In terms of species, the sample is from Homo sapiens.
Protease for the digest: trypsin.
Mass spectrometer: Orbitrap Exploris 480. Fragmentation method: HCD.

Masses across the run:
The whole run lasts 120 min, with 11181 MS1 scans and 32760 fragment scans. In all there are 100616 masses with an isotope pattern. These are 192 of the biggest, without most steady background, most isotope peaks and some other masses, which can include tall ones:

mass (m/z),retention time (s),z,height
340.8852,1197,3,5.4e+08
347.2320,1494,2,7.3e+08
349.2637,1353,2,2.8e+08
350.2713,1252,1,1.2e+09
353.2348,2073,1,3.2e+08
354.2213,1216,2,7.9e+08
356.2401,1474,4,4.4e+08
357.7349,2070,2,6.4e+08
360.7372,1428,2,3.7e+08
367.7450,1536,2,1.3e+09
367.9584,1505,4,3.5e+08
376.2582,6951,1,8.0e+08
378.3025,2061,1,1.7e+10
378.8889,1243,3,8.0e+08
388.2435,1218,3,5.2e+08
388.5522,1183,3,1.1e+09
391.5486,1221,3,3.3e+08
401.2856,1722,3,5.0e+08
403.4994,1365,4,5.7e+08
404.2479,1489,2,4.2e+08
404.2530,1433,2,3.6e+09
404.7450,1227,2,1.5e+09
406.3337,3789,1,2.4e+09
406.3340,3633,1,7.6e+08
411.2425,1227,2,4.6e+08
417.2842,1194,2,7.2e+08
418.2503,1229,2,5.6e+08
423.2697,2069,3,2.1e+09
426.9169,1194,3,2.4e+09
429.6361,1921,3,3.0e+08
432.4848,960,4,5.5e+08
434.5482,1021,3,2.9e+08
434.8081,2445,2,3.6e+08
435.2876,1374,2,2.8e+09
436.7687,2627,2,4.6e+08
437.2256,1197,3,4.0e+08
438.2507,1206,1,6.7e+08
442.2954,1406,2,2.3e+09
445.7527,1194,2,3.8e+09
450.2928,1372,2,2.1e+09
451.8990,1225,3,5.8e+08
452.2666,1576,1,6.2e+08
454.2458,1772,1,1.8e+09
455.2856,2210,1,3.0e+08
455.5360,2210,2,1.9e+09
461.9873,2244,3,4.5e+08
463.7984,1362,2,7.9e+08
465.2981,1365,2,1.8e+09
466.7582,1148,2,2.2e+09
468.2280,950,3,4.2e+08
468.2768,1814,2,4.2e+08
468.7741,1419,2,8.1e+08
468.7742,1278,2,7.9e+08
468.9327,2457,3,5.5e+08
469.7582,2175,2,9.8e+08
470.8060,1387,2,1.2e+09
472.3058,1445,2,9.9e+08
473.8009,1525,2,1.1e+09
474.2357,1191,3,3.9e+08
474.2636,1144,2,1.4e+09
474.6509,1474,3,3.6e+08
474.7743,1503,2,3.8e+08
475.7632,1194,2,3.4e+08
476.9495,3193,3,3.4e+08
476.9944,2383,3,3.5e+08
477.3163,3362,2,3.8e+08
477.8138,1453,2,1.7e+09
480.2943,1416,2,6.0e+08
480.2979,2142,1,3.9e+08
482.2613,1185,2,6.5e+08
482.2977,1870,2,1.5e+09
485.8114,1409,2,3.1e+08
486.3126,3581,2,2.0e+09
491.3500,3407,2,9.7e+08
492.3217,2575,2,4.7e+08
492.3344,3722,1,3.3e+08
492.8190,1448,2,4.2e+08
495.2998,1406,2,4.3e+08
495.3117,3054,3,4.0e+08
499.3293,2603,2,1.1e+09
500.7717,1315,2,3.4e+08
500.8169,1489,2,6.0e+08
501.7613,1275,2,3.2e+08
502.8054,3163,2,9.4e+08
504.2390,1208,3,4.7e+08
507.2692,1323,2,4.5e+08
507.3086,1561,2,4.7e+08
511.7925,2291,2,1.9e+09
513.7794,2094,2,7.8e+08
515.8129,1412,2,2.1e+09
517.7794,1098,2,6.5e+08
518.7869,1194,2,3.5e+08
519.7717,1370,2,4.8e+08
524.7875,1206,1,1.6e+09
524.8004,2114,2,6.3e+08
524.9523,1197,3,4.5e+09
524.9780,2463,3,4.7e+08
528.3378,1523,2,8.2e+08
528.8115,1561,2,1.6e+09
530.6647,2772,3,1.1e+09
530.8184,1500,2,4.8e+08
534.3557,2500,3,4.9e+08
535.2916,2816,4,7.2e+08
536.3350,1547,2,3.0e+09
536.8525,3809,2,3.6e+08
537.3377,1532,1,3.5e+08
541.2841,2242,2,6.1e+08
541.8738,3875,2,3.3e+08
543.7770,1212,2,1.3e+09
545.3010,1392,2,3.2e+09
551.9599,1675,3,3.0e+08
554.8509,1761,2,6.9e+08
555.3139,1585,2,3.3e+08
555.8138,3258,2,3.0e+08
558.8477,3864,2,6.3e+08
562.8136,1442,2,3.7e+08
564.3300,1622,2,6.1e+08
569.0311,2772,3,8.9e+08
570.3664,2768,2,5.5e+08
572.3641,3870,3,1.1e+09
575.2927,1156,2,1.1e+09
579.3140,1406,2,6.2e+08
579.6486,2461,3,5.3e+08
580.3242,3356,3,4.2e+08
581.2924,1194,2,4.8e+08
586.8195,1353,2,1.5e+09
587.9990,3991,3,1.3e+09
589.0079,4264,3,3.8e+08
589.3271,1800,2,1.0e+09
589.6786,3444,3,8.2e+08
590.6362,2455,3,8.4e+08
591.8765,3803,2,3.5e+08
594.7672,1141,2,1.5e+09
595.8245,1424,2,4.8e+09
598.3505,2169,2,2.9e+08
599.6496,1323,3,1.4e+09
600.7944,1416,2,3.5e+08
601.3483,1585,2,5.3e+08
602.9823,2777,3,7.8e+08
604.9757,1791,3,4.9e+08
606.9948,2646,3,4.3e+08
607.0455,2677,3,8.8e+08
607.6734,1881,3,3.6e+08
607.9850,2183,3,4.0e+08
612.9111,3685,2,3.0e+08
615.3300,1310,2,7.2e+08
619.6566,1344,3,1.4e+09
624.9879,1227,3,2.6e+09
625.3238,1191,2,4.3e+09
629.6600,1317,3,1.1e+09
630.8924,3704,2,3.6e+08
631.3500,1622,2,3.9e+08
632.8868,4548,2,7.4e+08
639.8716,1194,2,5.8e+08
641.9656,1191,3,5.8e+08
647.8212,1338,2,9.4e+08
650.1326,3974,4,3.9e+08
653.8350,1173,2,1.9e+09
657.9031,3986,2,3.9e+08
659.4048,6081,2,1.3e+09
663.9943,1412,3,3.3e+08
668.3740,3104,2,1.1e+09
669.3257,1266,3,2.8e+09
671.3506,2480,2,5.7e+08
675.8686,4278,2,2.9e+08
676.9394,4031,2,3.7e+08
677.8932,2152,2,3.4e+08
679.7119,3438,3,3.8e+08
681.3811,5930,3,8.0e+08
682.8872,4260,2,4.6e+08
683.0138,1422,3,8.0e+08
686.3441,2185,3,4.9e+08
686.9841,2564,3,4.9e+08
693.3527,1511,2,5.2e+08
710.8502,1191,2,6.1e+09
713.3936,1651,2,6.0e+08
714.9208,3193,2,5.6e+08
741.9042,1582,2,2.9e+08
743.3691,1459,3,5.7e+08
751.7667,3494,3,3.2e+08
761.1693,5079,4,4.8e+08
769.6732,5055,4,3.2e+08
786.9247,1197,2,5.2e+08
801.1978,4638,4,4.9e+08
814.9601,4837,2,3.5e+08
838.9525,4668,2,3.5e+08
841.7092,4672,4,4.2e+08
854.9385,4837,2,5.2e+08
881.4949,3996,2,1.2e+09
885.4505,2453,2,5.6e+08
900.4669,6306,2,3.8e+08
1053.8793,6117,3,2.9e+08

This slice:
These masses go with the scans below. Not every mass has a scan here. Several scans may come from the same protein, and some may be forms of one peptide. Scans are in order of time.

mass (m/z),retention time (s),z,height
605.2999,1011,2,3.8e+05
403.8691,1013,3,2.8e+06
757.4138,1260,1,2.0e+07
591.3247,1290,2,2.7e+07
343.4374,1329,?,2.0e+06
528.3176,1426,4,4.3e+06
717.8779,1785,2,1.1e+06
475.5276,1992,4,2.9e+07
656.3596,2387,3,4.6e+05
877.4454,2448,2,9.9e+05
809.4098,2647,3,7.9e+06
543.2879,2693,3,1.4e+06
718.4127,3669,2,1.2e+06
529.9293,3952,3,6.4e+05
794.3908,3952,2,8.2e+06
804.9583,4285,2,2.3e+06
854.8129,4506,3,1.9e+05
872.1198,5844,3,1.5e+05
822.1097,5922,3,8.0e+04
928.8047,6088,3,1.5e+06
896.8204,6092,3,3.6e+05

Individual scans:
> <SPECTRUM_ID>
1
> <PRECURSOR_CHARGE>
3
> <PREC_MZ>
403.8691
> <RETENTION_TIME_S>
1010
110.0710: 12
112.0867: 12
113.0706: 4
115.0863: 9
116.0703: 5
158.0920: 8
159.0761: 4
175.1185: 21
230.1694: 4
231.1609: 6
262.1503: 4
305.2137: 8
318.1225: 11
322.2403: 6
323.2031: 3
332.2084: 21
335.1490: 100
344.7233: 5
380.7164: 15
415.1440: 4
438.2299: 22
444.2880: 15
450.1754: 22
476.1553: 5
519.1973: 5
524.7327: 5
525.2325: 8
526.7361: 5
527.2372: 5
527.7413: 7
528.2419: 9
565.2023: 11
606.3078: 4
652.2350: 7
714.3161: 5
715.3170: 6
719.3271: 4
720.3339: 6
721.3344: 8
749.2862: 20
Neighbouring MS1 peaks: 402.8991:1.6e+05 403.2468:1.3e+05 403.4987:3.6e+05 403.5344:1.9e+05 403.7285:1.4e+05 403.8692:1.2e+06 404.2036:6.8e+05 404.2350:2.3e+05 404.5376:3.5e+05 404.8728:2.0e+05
What each peak is: 335.1490 y2+ | 438.2299 b5++ | 450.1754 y3+ | 175.1185 y1+ | 749.2862 y6+ | 380.7164 b4++ | 112.0867 imm R-NH3 | 565.2023 y4+ | 318.1225 y2-NH3+ | 158.0920 y1-NH3+ | 305.2137 whole tag | 652.2350 y5+ | 231.1609 b1++ | 415.1440 int(PSN[+0.9840]D) | 323.2031 b3++
Best candidate: [+304.2071]-RPSN[+0.9840]DC[+57.0215]R
Probability correct: 99%
Also possible: nothing close

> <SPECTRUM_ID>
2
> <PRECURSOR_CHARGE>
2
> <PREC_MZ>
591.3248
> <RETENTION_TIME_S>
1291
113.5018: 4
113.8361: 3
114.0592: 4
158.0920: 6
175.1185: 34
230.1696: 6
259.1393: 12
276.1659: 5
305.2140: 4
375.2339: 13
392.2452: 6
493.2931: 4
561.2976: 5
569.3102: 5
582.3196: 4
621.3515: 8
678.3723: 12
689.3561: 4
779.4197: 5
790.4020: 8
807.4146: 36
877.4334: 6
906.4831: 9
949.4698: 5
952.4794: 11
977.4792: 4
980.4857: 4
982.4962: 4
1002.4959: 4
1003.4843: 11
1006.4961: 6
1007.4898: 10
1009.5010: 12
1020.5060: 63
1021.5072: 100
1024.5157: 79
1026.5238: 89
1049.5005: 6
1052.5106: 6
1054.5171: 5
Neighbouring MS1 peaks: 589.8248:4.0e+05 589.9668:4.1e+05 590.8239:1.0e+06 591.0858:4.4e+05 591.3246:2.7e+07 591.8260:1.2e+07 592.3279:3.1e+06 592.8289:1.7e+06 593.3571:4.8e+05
What each peak is: 807.4146 b5+ | 175.1185 y1+ | 375.2339 y3+ | 678.3723 b4+ | 259.1393 y2-NH3+ | 906.4831 b6+ | 790.4020 y7+ | 621.3515 b3+ | 158.0920 y1-NH3+ | 392.2452 b1+ | 779.4197 a5+ | 561.2976 y5+ | 276.1659 y2+ | 689.3561 y6+ | 493.2931 b2+ | 305.2140 whole tag | 582.3196 precursor-H2O++
Best candidate: [+304.2071]-STQGEVTR
Probability correct: 99%
Also possible: nothing close

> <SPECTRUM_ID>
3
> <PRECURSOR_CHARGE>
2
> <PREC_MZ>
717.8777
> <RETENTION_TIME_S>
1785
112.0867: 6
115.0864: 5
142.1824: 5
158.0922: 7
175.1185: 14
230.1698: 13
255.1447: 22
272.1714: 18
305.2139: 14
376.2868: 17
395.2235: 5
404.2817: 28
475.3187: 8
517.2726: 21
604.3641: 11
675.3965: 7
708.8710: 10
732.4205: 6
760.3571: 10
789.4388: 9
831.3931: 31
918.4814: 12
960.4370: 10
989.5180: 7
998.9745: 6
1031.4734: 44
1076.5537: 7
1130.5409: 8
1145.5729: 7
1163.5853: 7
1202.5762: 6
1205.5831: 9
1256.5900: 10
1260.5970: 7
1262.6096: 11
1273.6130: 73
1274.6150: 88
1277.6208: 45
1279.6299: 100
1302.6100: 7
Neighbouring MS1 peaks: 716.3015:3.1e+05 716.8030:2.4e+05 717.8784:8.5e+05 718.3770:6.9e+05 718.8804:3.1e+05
What each peak is: 1031.4734 y11+ | 831.3931 y9+ | 404.2817 b1+ | 255.1447 y2-NH3+ | 517.2726 y5+ | 272.1714 y2+ | 376.2868 a1+ | 175.1185 y1+ | 305.2139 whole tag | 918.4814 b7+ | 604.3641 b3+ | 708.8710 precursor-H2O++ | 960.4370 y10+ | 760.3571 y8+ | 789.4388 b6+ | 475.3187 b2+ | 989.5180 b8+ | 1076.5537 b9+ | 675.3965 b4+ | 158.0922 y1-NH3+ | 1163.5853 b10+ | 1145.5729 b10-H2O+ | 112.0867 imm R-NH3 | 732.4205 b5+
Best candidate: [+304.2071]-VAEAGGEASSPR
Probability correct: 99%
Also possible: nothing close

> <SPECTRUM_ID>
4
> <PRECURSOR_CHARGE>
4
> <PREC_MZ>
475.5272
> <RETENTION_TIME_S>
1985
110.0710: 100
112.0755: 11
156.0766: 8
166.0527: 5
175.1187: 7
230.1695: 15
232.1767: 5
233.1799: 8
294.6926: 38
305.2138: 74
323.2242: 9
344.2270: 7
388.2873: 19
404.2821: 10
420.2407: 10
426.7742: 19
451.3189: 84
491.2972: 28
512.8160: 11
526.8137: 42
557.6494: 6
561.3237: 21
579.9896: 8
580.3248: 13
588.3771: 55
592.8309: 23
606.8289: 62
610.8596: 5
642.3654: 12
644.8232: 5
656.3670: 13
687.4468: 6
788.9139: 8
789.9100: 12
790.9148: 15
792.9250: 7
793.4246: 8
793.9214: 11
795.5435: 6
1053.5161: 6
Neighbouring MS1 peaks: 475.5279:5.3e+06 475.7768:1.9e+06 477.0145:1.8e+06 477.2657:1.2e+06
What each peak is: 110.0710 imm H | 451.3189 y1+ | 305.2138 whole tag | 606.8289 b5++ | 588.3771 y2+ | 526.8137 b4++ | 294.6926 y2++ | 491.2972 b3++ | 426.7742 b2++ | 656.3670 b6++ | 420.2407 b1+ | 344.2270 y3++ | 687.4468 y3+
Best candidate: [+304.2071]-DK[+304.2071]EAC[+57.0215]VHK[+304.2071]
Probability correct: 99%
Also possible: nothing close

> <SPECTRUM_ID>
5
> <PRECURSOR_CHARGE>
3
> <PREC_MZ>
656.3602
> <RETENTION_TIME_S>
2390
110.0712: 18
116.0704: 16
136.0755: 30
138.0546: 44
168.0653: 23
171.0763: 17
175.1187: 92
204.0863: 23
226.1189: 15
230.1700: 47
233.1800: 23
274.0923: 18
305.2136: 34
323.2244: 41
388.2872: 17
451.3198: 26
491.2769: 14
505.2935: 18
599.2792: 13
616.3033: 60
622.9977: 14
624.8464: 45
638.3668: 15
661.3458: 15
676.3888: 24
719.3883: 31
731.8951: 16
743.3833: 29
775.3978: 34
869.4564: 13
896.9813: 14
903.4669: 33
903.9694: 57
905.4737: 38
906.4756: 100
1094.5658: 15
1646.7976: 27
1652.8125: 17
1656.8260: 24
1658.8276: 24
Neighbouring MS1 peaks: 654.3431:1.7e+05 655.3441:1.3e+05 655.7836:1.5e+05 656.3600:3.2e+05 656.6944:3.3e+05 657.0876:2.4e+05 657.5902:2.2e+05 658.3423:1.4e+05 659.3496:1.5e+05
What each peak is: 175.1187 y1+ | 616.3033 y6+ | 624.8464 y9++ | 305.2136 whole tag | 719.3883 b4+ | 676.3888 b7++ | 505.2935 b2+ | 731.8951 y11++ | 226.1189 int(PGA) | 896.9813 b12++ | 599.2792 y6-NH3+
Best candidate: [+304.2071]-AEVDAEK[+304.2071]PGATDR
Probability correct: 90%
Also possible: nothing close

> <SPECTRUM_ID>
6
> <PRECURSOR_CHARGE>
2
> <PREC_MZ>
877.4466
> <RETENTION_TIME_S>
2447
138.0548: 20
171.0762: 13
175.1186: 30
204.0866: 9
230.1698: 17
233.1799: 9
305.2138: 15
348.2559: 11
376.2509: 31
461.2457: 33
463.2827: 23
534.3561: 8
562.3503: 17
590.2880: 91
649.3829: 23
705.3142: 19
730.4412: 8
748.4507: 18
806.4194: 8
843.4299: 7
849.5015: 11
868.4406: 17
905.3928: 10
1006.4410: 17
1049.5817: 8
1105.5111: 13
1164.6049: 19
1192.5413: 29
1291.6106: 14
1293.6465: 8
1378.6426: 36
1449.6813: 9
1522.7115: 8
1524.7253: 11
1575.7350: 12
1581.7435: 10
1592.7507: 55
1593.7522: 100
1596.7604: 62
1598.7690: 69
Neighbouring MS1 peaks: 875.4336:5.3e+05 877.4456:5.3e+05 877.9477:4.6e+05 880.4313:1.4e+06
What each peak is: 590.2880 y5+ | 1378.6426 y13+ | 461.2457 y4+ | 376.2509 b1+ | 175.1186 y1+ | 1192.5413 y11+ | 649.3829 b4+ | 463.2827 b2+ | 1164.6049 b9+ | 705.3142 y6+ | 748.4507 b5+ | 1006.4410 y9+ | 562.3503 b3+ | 868.4406 precursor-H2O++ | 305.2138 whole tag | 1291.6106 y12+ | 1105.5111 y10+ | 348.2559 a1+ | 849.5015 b6+ | 905.3928 y8+ | 534.3561 a3+ | 1293.6465 b10+ | 1049.5817 b8+ | 730.4412 b5-H2O+
Best candidate: [+304.2071]-ASVSVTAEDEGTQR
Probability correct: 99%
Also possible: nothing close

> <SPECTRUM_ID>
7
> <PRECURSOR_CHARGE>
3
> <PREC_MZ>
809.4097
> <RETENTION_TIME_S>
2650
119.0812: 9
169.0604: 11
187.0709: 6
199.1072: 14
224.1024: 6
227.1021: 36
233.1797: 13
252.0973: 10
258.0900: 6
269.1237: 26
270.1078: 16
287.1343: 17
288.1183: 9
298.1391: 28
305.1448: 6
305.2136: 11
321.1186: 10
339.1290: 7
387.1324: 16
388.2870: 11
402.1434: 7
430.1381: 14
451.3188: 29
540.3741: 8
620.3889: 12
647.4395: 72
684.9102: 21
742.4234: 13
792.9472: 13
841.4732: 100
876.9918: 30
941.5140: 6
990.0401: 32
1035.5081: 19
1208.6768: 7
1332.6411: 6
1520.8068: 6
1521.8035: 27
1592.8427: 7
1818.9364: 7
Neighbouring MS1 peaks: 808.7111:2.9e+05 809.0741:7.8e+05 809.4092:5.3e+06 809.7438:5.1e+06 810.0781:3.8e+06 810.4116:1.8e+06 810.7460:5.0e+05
What each peak is: 841.4732 y9++ | 647.4395 y3+ | 227.1021 int(PE) | 990.0401 y12++ | 876.9918 y10++ | 451.3188 y1+ | 298.1391 int(PEA) | 684.9102 y6++ | 1035.5081 int(PTDEC[+57.0215]K[+304.2071]) | 387.1324 int(C[+57.0215]PE) | 270.1078 b3-H2O+ | 430.1381 b4-H2O+ | 199.1072 int(PT) | 742.4234 y7++ | 792.9472 y8++ | 620.3889 y5++ | 169.0604 b2-H2O+ | 305.2136 whole tag | 288.1183 b3+ | 540.3741 y4++ | 258.0900 int(C[+57.0215]P) | 187.0709 b2+ | 941.5140 y11++
Best candidate: EGTC[+57.0215]PEAPTDEC[+57.0215]K[+304.2071]PVK[+304.2071]
Probability correct: 99%
Also possible: nothing close

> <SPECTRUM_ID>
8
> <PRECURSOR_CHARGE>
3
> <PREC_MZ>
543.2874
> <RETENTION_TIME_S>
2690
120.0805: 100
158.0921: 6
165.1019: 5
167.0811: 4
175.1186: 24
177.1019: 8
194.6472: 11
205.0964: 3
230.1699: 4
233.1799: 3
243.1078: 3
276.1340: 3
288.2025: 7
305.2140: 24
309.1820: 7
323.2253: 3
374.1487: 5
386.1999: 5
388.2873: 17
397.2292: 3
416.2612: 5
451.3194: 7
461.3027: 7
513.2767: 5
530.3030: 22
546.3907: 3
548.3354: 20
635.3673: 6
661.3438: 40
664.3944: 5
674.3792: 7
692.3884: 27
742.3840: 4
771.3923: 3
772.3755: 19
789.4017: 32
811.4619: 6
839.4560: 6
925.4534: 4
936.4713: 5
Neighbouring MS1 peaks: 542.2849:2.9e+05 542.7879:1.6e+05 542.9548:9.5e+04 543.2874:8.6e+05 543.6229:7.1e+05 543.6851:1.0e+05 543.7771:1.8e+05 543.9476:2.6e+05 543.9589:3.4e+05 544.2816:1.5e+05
What each peak is: 120.0805 imm F | 661.3438 y5+ | 789.4017 y6+ | 692.3884 b4+ | 305.2140 whole tag | 175.1186 y1+ | 530.3030 y4+ | 548.3354 b2+ | 772.3755 y6-NH3+ | 177.1019 int(GF-CO) | 674.3792 b4-H2O+ | 288.2025 y2+ | 309.1820 b3-H2O++ | 839.4560 b5+ | 811.4619 a5+ | 158.0921 y1-NH3+ | 635.3673 b3+ | 416.2612 y3+ | 374.1487 int(QMN) | 936.4713 y7+ | 664.3944 a4+ | 513.2767 y4-NH3+ | 276.1340 int(FQ) | 205.0964 int(GF) | 243.1078 int(NQ)
Best candidate: K[+304.2071]DSGFQMNQLR
Probability correct: 80%
Also possible: [+304.2071]-KDSGFQMNQLR [15%]
Same sequence; the site is what is uncertain.

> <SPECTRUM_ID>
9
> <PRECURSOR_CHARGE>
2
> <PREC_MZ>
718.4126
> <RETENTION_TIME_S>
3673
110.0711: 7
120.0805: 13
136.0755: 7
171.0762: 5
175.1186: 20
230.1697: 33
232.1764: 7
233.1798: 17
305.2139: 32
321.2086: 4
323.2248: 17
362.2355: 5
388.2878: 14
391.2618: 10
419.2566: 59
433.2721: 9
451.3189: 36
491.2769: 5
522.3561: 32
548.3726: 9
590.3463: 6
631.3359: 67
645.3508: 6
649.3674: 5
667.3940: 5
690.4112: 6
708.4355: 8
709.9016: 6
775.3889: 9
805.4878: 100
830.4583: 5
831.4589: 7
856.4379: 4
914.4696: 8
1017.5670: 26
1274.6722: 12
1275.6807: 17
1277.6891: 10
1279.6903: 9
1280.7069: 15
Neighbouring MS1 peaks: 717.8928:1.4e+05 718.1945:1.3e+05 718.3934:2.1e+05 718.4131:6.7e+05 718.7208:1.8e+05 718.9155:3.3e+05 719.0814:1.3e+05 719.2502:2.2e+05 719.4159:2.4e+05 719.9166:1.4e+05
What each peak is: 805.4878 y4+ | 631.3359 b3+ | 419.2566 b1+ | 451.3189 y1+ | 305.2139 whole tag | 522.3561 y2+ | 1017.5670 y6+ | 391.2618 a1+ | 708.4355 y3+ | 914.4696 b5+ | 709.9016 precursor-NH3++
Best candidate: [+304.2071]-NPDPWAK[+304.2071]
Probability correct: 98%
Also possible: nothing close

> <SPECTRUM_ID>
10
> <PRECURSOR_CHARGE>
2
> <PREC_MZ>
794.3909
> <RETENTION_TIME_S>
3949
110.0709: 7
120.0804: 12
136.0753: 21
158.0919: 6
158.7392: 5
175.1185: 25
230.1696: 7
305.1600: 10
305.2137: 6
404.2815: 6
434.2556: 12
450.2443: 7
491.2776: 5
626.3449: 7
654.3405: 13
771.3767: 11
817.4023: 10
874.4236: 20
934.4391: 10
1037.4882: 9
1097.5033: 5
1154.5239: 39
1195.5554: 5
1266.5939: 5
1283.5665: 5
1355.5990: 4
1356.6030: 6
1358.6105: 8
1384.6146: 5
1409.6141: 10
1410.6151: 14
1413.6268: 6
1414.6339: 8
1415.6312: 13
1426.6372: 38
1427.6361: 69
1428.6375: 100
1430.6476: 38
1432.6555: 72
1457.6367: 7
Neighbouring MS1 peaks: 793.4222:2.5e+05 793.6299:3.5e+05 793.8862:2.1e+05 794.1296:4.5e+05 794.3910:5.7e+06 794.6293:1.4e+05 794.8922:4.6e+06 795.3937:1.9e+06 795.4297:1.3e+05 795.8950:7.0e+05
What each peak is: 1154.5239 y10+ | 175.1185 y1+ | 136.0753 imm Y | 874.4236 b5+ | 654.3405 b3+ | 434.2556 b1+ | 120.0804 imm F | 771.3767 y7+ | 817.4023 b4+ | 934.4391 y8+ | 305.1600 y2-NH3+ | 1037.4882 b6+ | 450.2443 y4+ | 626.3449 a3+ | 158.0919 y1-NH3+ | 305.2137 whole tag | 1097.5033 y9+ | 491.2776 b2+ | 1195.5554 b8+ | 1266.5939 b9+
Best candidate: [+304.2071]-EGYYGYTGAFR
Probability correct: 99%
Also possible: nothing close

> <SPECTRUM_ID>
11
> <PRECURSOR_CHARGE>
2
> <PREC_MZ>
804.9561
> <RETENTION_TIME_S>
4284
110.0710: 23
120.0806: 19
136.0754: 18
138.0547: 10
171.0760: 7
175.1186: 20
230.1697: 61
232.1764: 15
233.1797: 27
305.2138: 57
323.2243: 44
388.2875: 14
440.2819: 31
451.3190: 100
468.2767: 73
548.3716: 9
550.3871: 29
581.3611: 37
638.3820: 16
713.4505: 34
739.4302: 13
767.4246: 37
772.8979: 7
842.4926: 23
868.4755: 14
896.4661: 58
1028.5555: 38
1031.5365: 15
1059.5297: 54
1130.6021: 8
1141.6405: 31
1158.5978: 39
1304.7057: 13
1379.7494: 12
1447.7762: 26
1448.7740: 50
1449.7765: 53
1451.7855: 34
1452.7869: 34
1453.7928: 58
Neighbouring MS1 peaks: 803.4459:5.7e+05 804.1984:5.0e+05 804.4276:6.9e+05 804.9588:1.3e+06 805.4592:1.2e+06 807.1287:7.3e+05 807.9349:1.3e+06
What each peak is: 451.3190 y1+ | 468.2767 b1+ | 896.4661 b5+ | 305.2138 whole tag | 1059.5297 b6+ | 1158.5978 b7+ | 1028.5555 y6+ | 767.4246 b4+ | 581.3611 b2+ | 713.4505 y3+ | 440.2819 a1+ | 1141.6405 y7+ | 550.3871 y2+ | 842.4926 y4+ | 136.0754 imm Y | 638.3820 b3+ | 1031.5365 a6+ | 868.4755 a5+ | 739.4302 a4+ | 1130.6021 a7+
Best candidate: [+304.2071]-YLGEEYVK[+304.2071]
Probability correct: 99%
Also possible: nothing close

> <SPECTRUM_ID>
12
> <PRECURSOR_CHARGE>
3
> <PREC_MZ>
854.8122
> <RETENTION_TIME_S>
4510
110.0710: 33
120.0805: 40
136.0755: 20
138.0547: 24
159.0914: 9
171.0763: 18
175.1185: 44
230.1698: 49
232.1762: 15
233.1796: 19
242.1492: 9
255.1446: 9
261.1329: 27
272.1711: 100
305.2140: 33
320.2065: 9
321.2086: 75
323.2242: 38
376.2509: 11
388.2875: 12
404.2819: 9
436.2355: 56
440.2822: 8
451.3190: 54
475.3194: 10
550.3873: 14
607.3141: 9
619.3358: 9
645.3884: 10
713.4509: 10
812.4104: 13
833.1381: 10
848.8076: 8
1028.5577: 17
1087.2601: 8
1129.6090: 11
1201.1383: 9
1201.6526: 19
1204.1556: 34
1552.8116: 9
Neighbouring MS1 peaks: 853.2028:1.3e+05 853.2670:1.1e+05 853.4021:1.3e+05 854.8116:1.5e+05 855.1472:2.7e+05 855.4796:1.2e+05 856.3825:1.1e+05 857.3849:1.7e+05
What each peak is: no assignments
Best candidate: no confident match

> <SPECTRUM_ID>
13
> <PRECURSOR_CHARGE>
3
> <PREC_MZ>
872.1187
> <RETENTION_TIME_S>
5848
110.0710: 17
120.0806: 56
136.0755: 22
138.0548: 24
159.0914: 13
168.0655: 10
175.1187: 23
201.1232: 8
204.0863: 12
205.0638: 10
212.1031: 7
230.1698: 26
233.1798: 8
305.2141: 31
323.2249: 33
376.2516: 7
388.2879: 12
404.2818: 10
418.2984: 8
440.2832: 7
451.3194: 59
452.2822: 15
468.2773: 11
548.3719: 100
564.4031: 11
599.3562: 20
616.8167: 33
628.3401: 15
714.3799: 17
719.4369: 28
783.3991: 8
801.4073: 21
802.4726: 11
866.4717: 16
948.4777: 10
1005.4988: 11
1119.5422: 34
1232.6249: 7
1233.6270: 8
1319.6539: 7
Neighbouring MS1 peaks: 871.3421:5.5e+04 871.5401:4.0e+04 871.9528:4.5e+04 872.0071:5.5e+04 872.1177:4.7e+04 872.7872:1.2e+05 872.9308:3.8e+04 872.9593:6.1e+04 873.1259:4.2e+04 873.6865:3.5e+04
What each peak is: 548.3719 y2+ | 451.3194 y1+ | 120.0806 imm F | 1119.5422 b7+ | 305.2141 whole tag | 719.4369 y4+ | 801.4073 b4+ | 599.3562 b2+ | 714.3799 b3+ | 866.4717 y5+ | 452.2822 b1+ | 802.4726 y5-CH4SO+ | 1005.4988 b6+ | 205.0638 int(M[+15.9949]G) | 948.4777 b5+ | 783.3991 b4-H2O+ | 1233.6270 b8+ M+1 | 201.1232 int(LS) | 212.1031 int(NP) | 1232.6249 b8+ | 1319.6539 b9+
Best candidate: [+304.2071]-FFDSFGNLSSASAIM[+15.9949]GNPK[+304.2071]
Probability correct: 99%
Also possible: nothing close

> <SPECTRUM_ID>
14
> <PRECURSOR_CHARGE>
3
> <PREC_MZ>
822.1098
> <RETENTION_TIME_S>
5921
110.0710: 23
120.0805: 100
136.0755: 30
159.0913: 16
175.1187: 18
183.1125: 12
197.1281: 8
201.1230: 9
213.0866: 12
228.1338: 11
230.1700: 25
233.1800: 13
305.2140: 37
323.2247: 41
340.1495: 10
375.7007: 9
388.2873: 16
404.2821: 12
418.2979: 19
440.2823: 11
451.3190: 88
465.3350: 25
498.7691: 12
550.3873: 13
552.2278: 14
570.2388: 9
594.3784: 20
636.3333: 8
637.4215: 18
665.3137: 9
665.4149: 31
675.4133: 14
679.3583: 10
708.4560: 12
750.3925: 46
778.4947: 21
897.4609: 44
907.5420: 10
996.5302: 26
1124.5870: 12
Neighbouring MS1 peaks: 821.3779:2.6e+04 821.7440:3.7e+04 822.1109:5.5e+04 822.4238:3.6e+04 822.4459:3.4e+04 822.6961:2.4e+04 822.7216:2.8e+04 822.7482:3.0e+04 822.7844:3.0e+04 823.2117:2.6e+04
What each peak is: 120.0805 imm F | 451.3190 y1+ | 750.3925 b5+ | 897.4609 b6+ | 305.2140 whole tag | 665.4149 y3+ | 996.5302 b7+ | 778.4947 y4+ | 594.3784 y2+ | 1124.5870 b8+ | 228.1338 int(VQ) | 907.5420 y5+ | 679.3583 b4+
Best candidate: [+304.2071]-STGEAFVQFASQEIAE[+14.0157]K[+304.2071]
Probability correct: 90%
Also possible: nothing close

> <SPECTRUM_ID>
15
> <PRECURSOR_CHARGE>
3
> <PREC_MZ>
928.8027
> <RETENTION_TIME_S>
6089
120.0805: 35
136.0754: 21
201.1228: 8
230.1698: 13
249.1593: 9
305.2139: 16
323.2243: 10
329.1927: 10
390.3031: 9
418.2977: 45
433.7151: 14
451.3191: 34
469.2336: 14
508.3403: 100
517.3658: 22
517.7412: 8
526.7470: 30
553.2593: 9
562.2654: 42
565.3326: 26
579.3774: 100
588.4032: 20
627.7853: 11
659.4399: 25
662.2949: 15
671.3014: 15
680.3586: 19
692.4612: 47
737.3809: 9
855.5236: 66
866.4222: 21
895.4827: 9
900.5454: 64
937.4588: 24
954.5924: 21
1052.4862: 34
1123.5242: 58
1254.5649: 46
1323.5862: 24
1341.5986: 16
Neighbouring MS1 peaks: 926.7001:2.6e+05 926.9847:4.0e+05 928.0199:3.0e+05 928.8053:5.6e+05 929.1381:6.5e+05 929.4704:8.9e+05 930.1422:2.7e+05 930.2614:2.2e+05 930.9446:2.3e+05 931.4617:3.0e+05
What each peak is: 508.3403 y2+ | 579.3774 y3+ | 855.5236 y5+ | 1123.5242 b8+ | 692.4612 y4+ | 1254.5649 b9+ | 418.2977 b1+ | 120.0805 imm F | 1052.4862 b7+ | 451.3191 y1+ | 565.3326 b2+ | 937.4588 b6+ | 1323.5862 b10-H2O+ | 954.5924 y6+ | 866.4222 b5+ | 136.0754 imm Y | 680.3586 b3+ | 305.2139 whole tag | 1341.5986 b10+ | 737.3809 b4+ | 390.3031 a1+ | 201.1228 int(SL)
Best candidate: [+304.2071]-IM[+15.9949]N[+0.9840]GEADAMSLDGGFVYIAGK[+304.2071]
Probability correct: 99%
Also possible: nothing close

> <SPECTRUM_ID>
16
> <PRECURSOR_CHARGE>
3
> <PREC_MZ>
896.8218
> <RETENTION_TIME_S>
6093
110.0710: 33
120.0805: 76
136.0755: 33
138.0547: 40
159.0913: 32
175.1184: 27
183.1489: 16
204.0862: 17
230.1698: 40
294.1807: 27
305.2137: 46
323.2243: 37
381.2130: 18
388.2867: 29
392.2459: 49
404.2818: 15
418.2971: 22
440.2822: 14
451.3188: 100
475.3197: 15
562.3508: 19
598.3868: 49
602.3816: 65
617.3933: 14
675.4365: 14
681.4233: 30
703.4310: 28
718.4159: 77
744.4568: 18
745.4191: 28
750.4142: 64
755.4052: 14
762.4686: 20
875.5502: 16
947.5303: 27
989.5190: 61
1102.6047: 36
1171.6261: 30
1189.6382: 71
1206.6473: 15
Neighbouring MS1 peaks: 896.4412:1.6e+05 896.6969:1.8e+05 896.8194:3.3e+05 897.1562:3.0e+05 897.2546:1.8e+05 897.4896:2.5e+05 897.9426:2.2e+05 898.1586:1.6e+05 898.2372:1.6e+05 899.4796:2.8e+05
What each peak is: 451.3188 y1+ | 718.4159 y10-CH4SO++ | 120.0805 imm F | 1189.6382 b9+ | 602.3816 b3+ | 750.4142 y10++ | 989.5190 b7+ | 392.2459 b1+ | 598.3868 y2+ | 305.2137 whole tag | 1102.6047 b8+ | 681.4233 y3-CH4SO+ | 1171.6261 b9-H2O+ | 745.4191 y3+ | 703.4310 b4+ | 294.1807 int(PPV) | 381.2130 int(SPPV) | 1206.6473 y7+ | 675.4365 a4+
Best candidate: [+304.2071]-SPITGNDLSPPVSFNLM[+15.9949]FK[+304.2071]
Probability correct: 99%
Also possible: nothing close

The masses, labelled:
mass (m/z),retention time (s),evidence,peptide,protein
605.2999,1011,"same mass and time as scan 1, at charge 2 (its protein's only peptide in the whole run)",[+304.2071]-RPSN[+0.9840]DC[+57.0215]R,SUSD2 (rests on one peptide)
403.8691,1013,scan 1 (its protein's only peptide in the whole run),[+304.2071]-RPSN[+0.9840]DC[+57.0215]R,SUSD2 (rests on one peptide)
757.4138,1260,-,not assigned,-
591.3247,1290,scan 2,[+304.2071]-STQGEVTR,ICAM1
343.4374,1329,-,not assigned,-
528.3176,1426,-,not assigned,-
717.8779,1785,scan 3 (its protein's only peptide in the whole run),[+304.2071]-VAEAGGEASSPR,DOK2 (rests on one peptide)
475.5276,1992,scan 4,[+304.2071]-DK[+304.2071]EAC[+57.0215]VHK[+304.2071],TF
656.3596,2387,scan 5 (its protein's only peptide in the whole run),[+304.2071]-AEVDAEK[+304.2071]PGATDR,ARHGEF1 (rests on one peptide)
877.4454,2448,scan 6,[+304.2071]-ASVSVTAEDEGTQR,ICAM1
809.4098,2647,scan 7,EGTC[+57.0215]PEAPTDEC[+57.0215]K[+304.2071]PVK[+304.2071],TF
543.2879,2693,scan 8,K[+304.2071]DSGFQMNQLR (site uncertain),TF
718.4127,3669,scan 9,[+304.2071]-NPDPWAK[+304.2071],TF
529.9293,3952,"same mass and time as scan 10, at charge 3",[+304.2071]-EGYYGYTGAFR,TF
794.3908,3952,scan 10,[+304.2071]-EGYYGYTGAFR,TF
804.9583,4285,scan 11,[+304.2071]-YLGEEYVK[+304.2071],TF
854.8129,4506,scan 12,not assigned,-
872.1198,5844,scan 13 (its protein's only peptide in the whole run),[+304.2071]-FFDSFGNLSSASAIM[+15.9949]GNPK[+304.2071],HBG2 (or a close relative) (rests on one peptide)
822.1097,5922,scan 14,[+304.2071]-STGEAFVQFASQEIAE[+14.0157]K[+304.2071],HNRNPH1 (or a close relative)
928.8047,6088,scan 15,[+304.2071]-IM[+15.9949]N[+0.9840]GEADAMSLDGGFVYIAGK[+304.2071],TF
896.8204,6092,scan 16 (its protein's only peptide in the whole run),[+304.2071]-SPITGNDLSPPVSFNLM[+15.9949]FK[+304.2071],GARS1 (rests on one peptide)

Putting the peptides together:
- Scans 2 and 6: 2 peptides of Intercellular adhesion molecule 1 (ICAM1, P05362). These scans cover residues 274-287 and 461-468 of its 532 residues.
- Scans 4, 7, 8, 9, 10, 11 and 15: 7 peptides of Serotransferrin (TF, P02787). These scans cover residues 122-132, 347-362, 400-420, 531-541, 565-571, 611-618 and 669-676 of its 698 residues.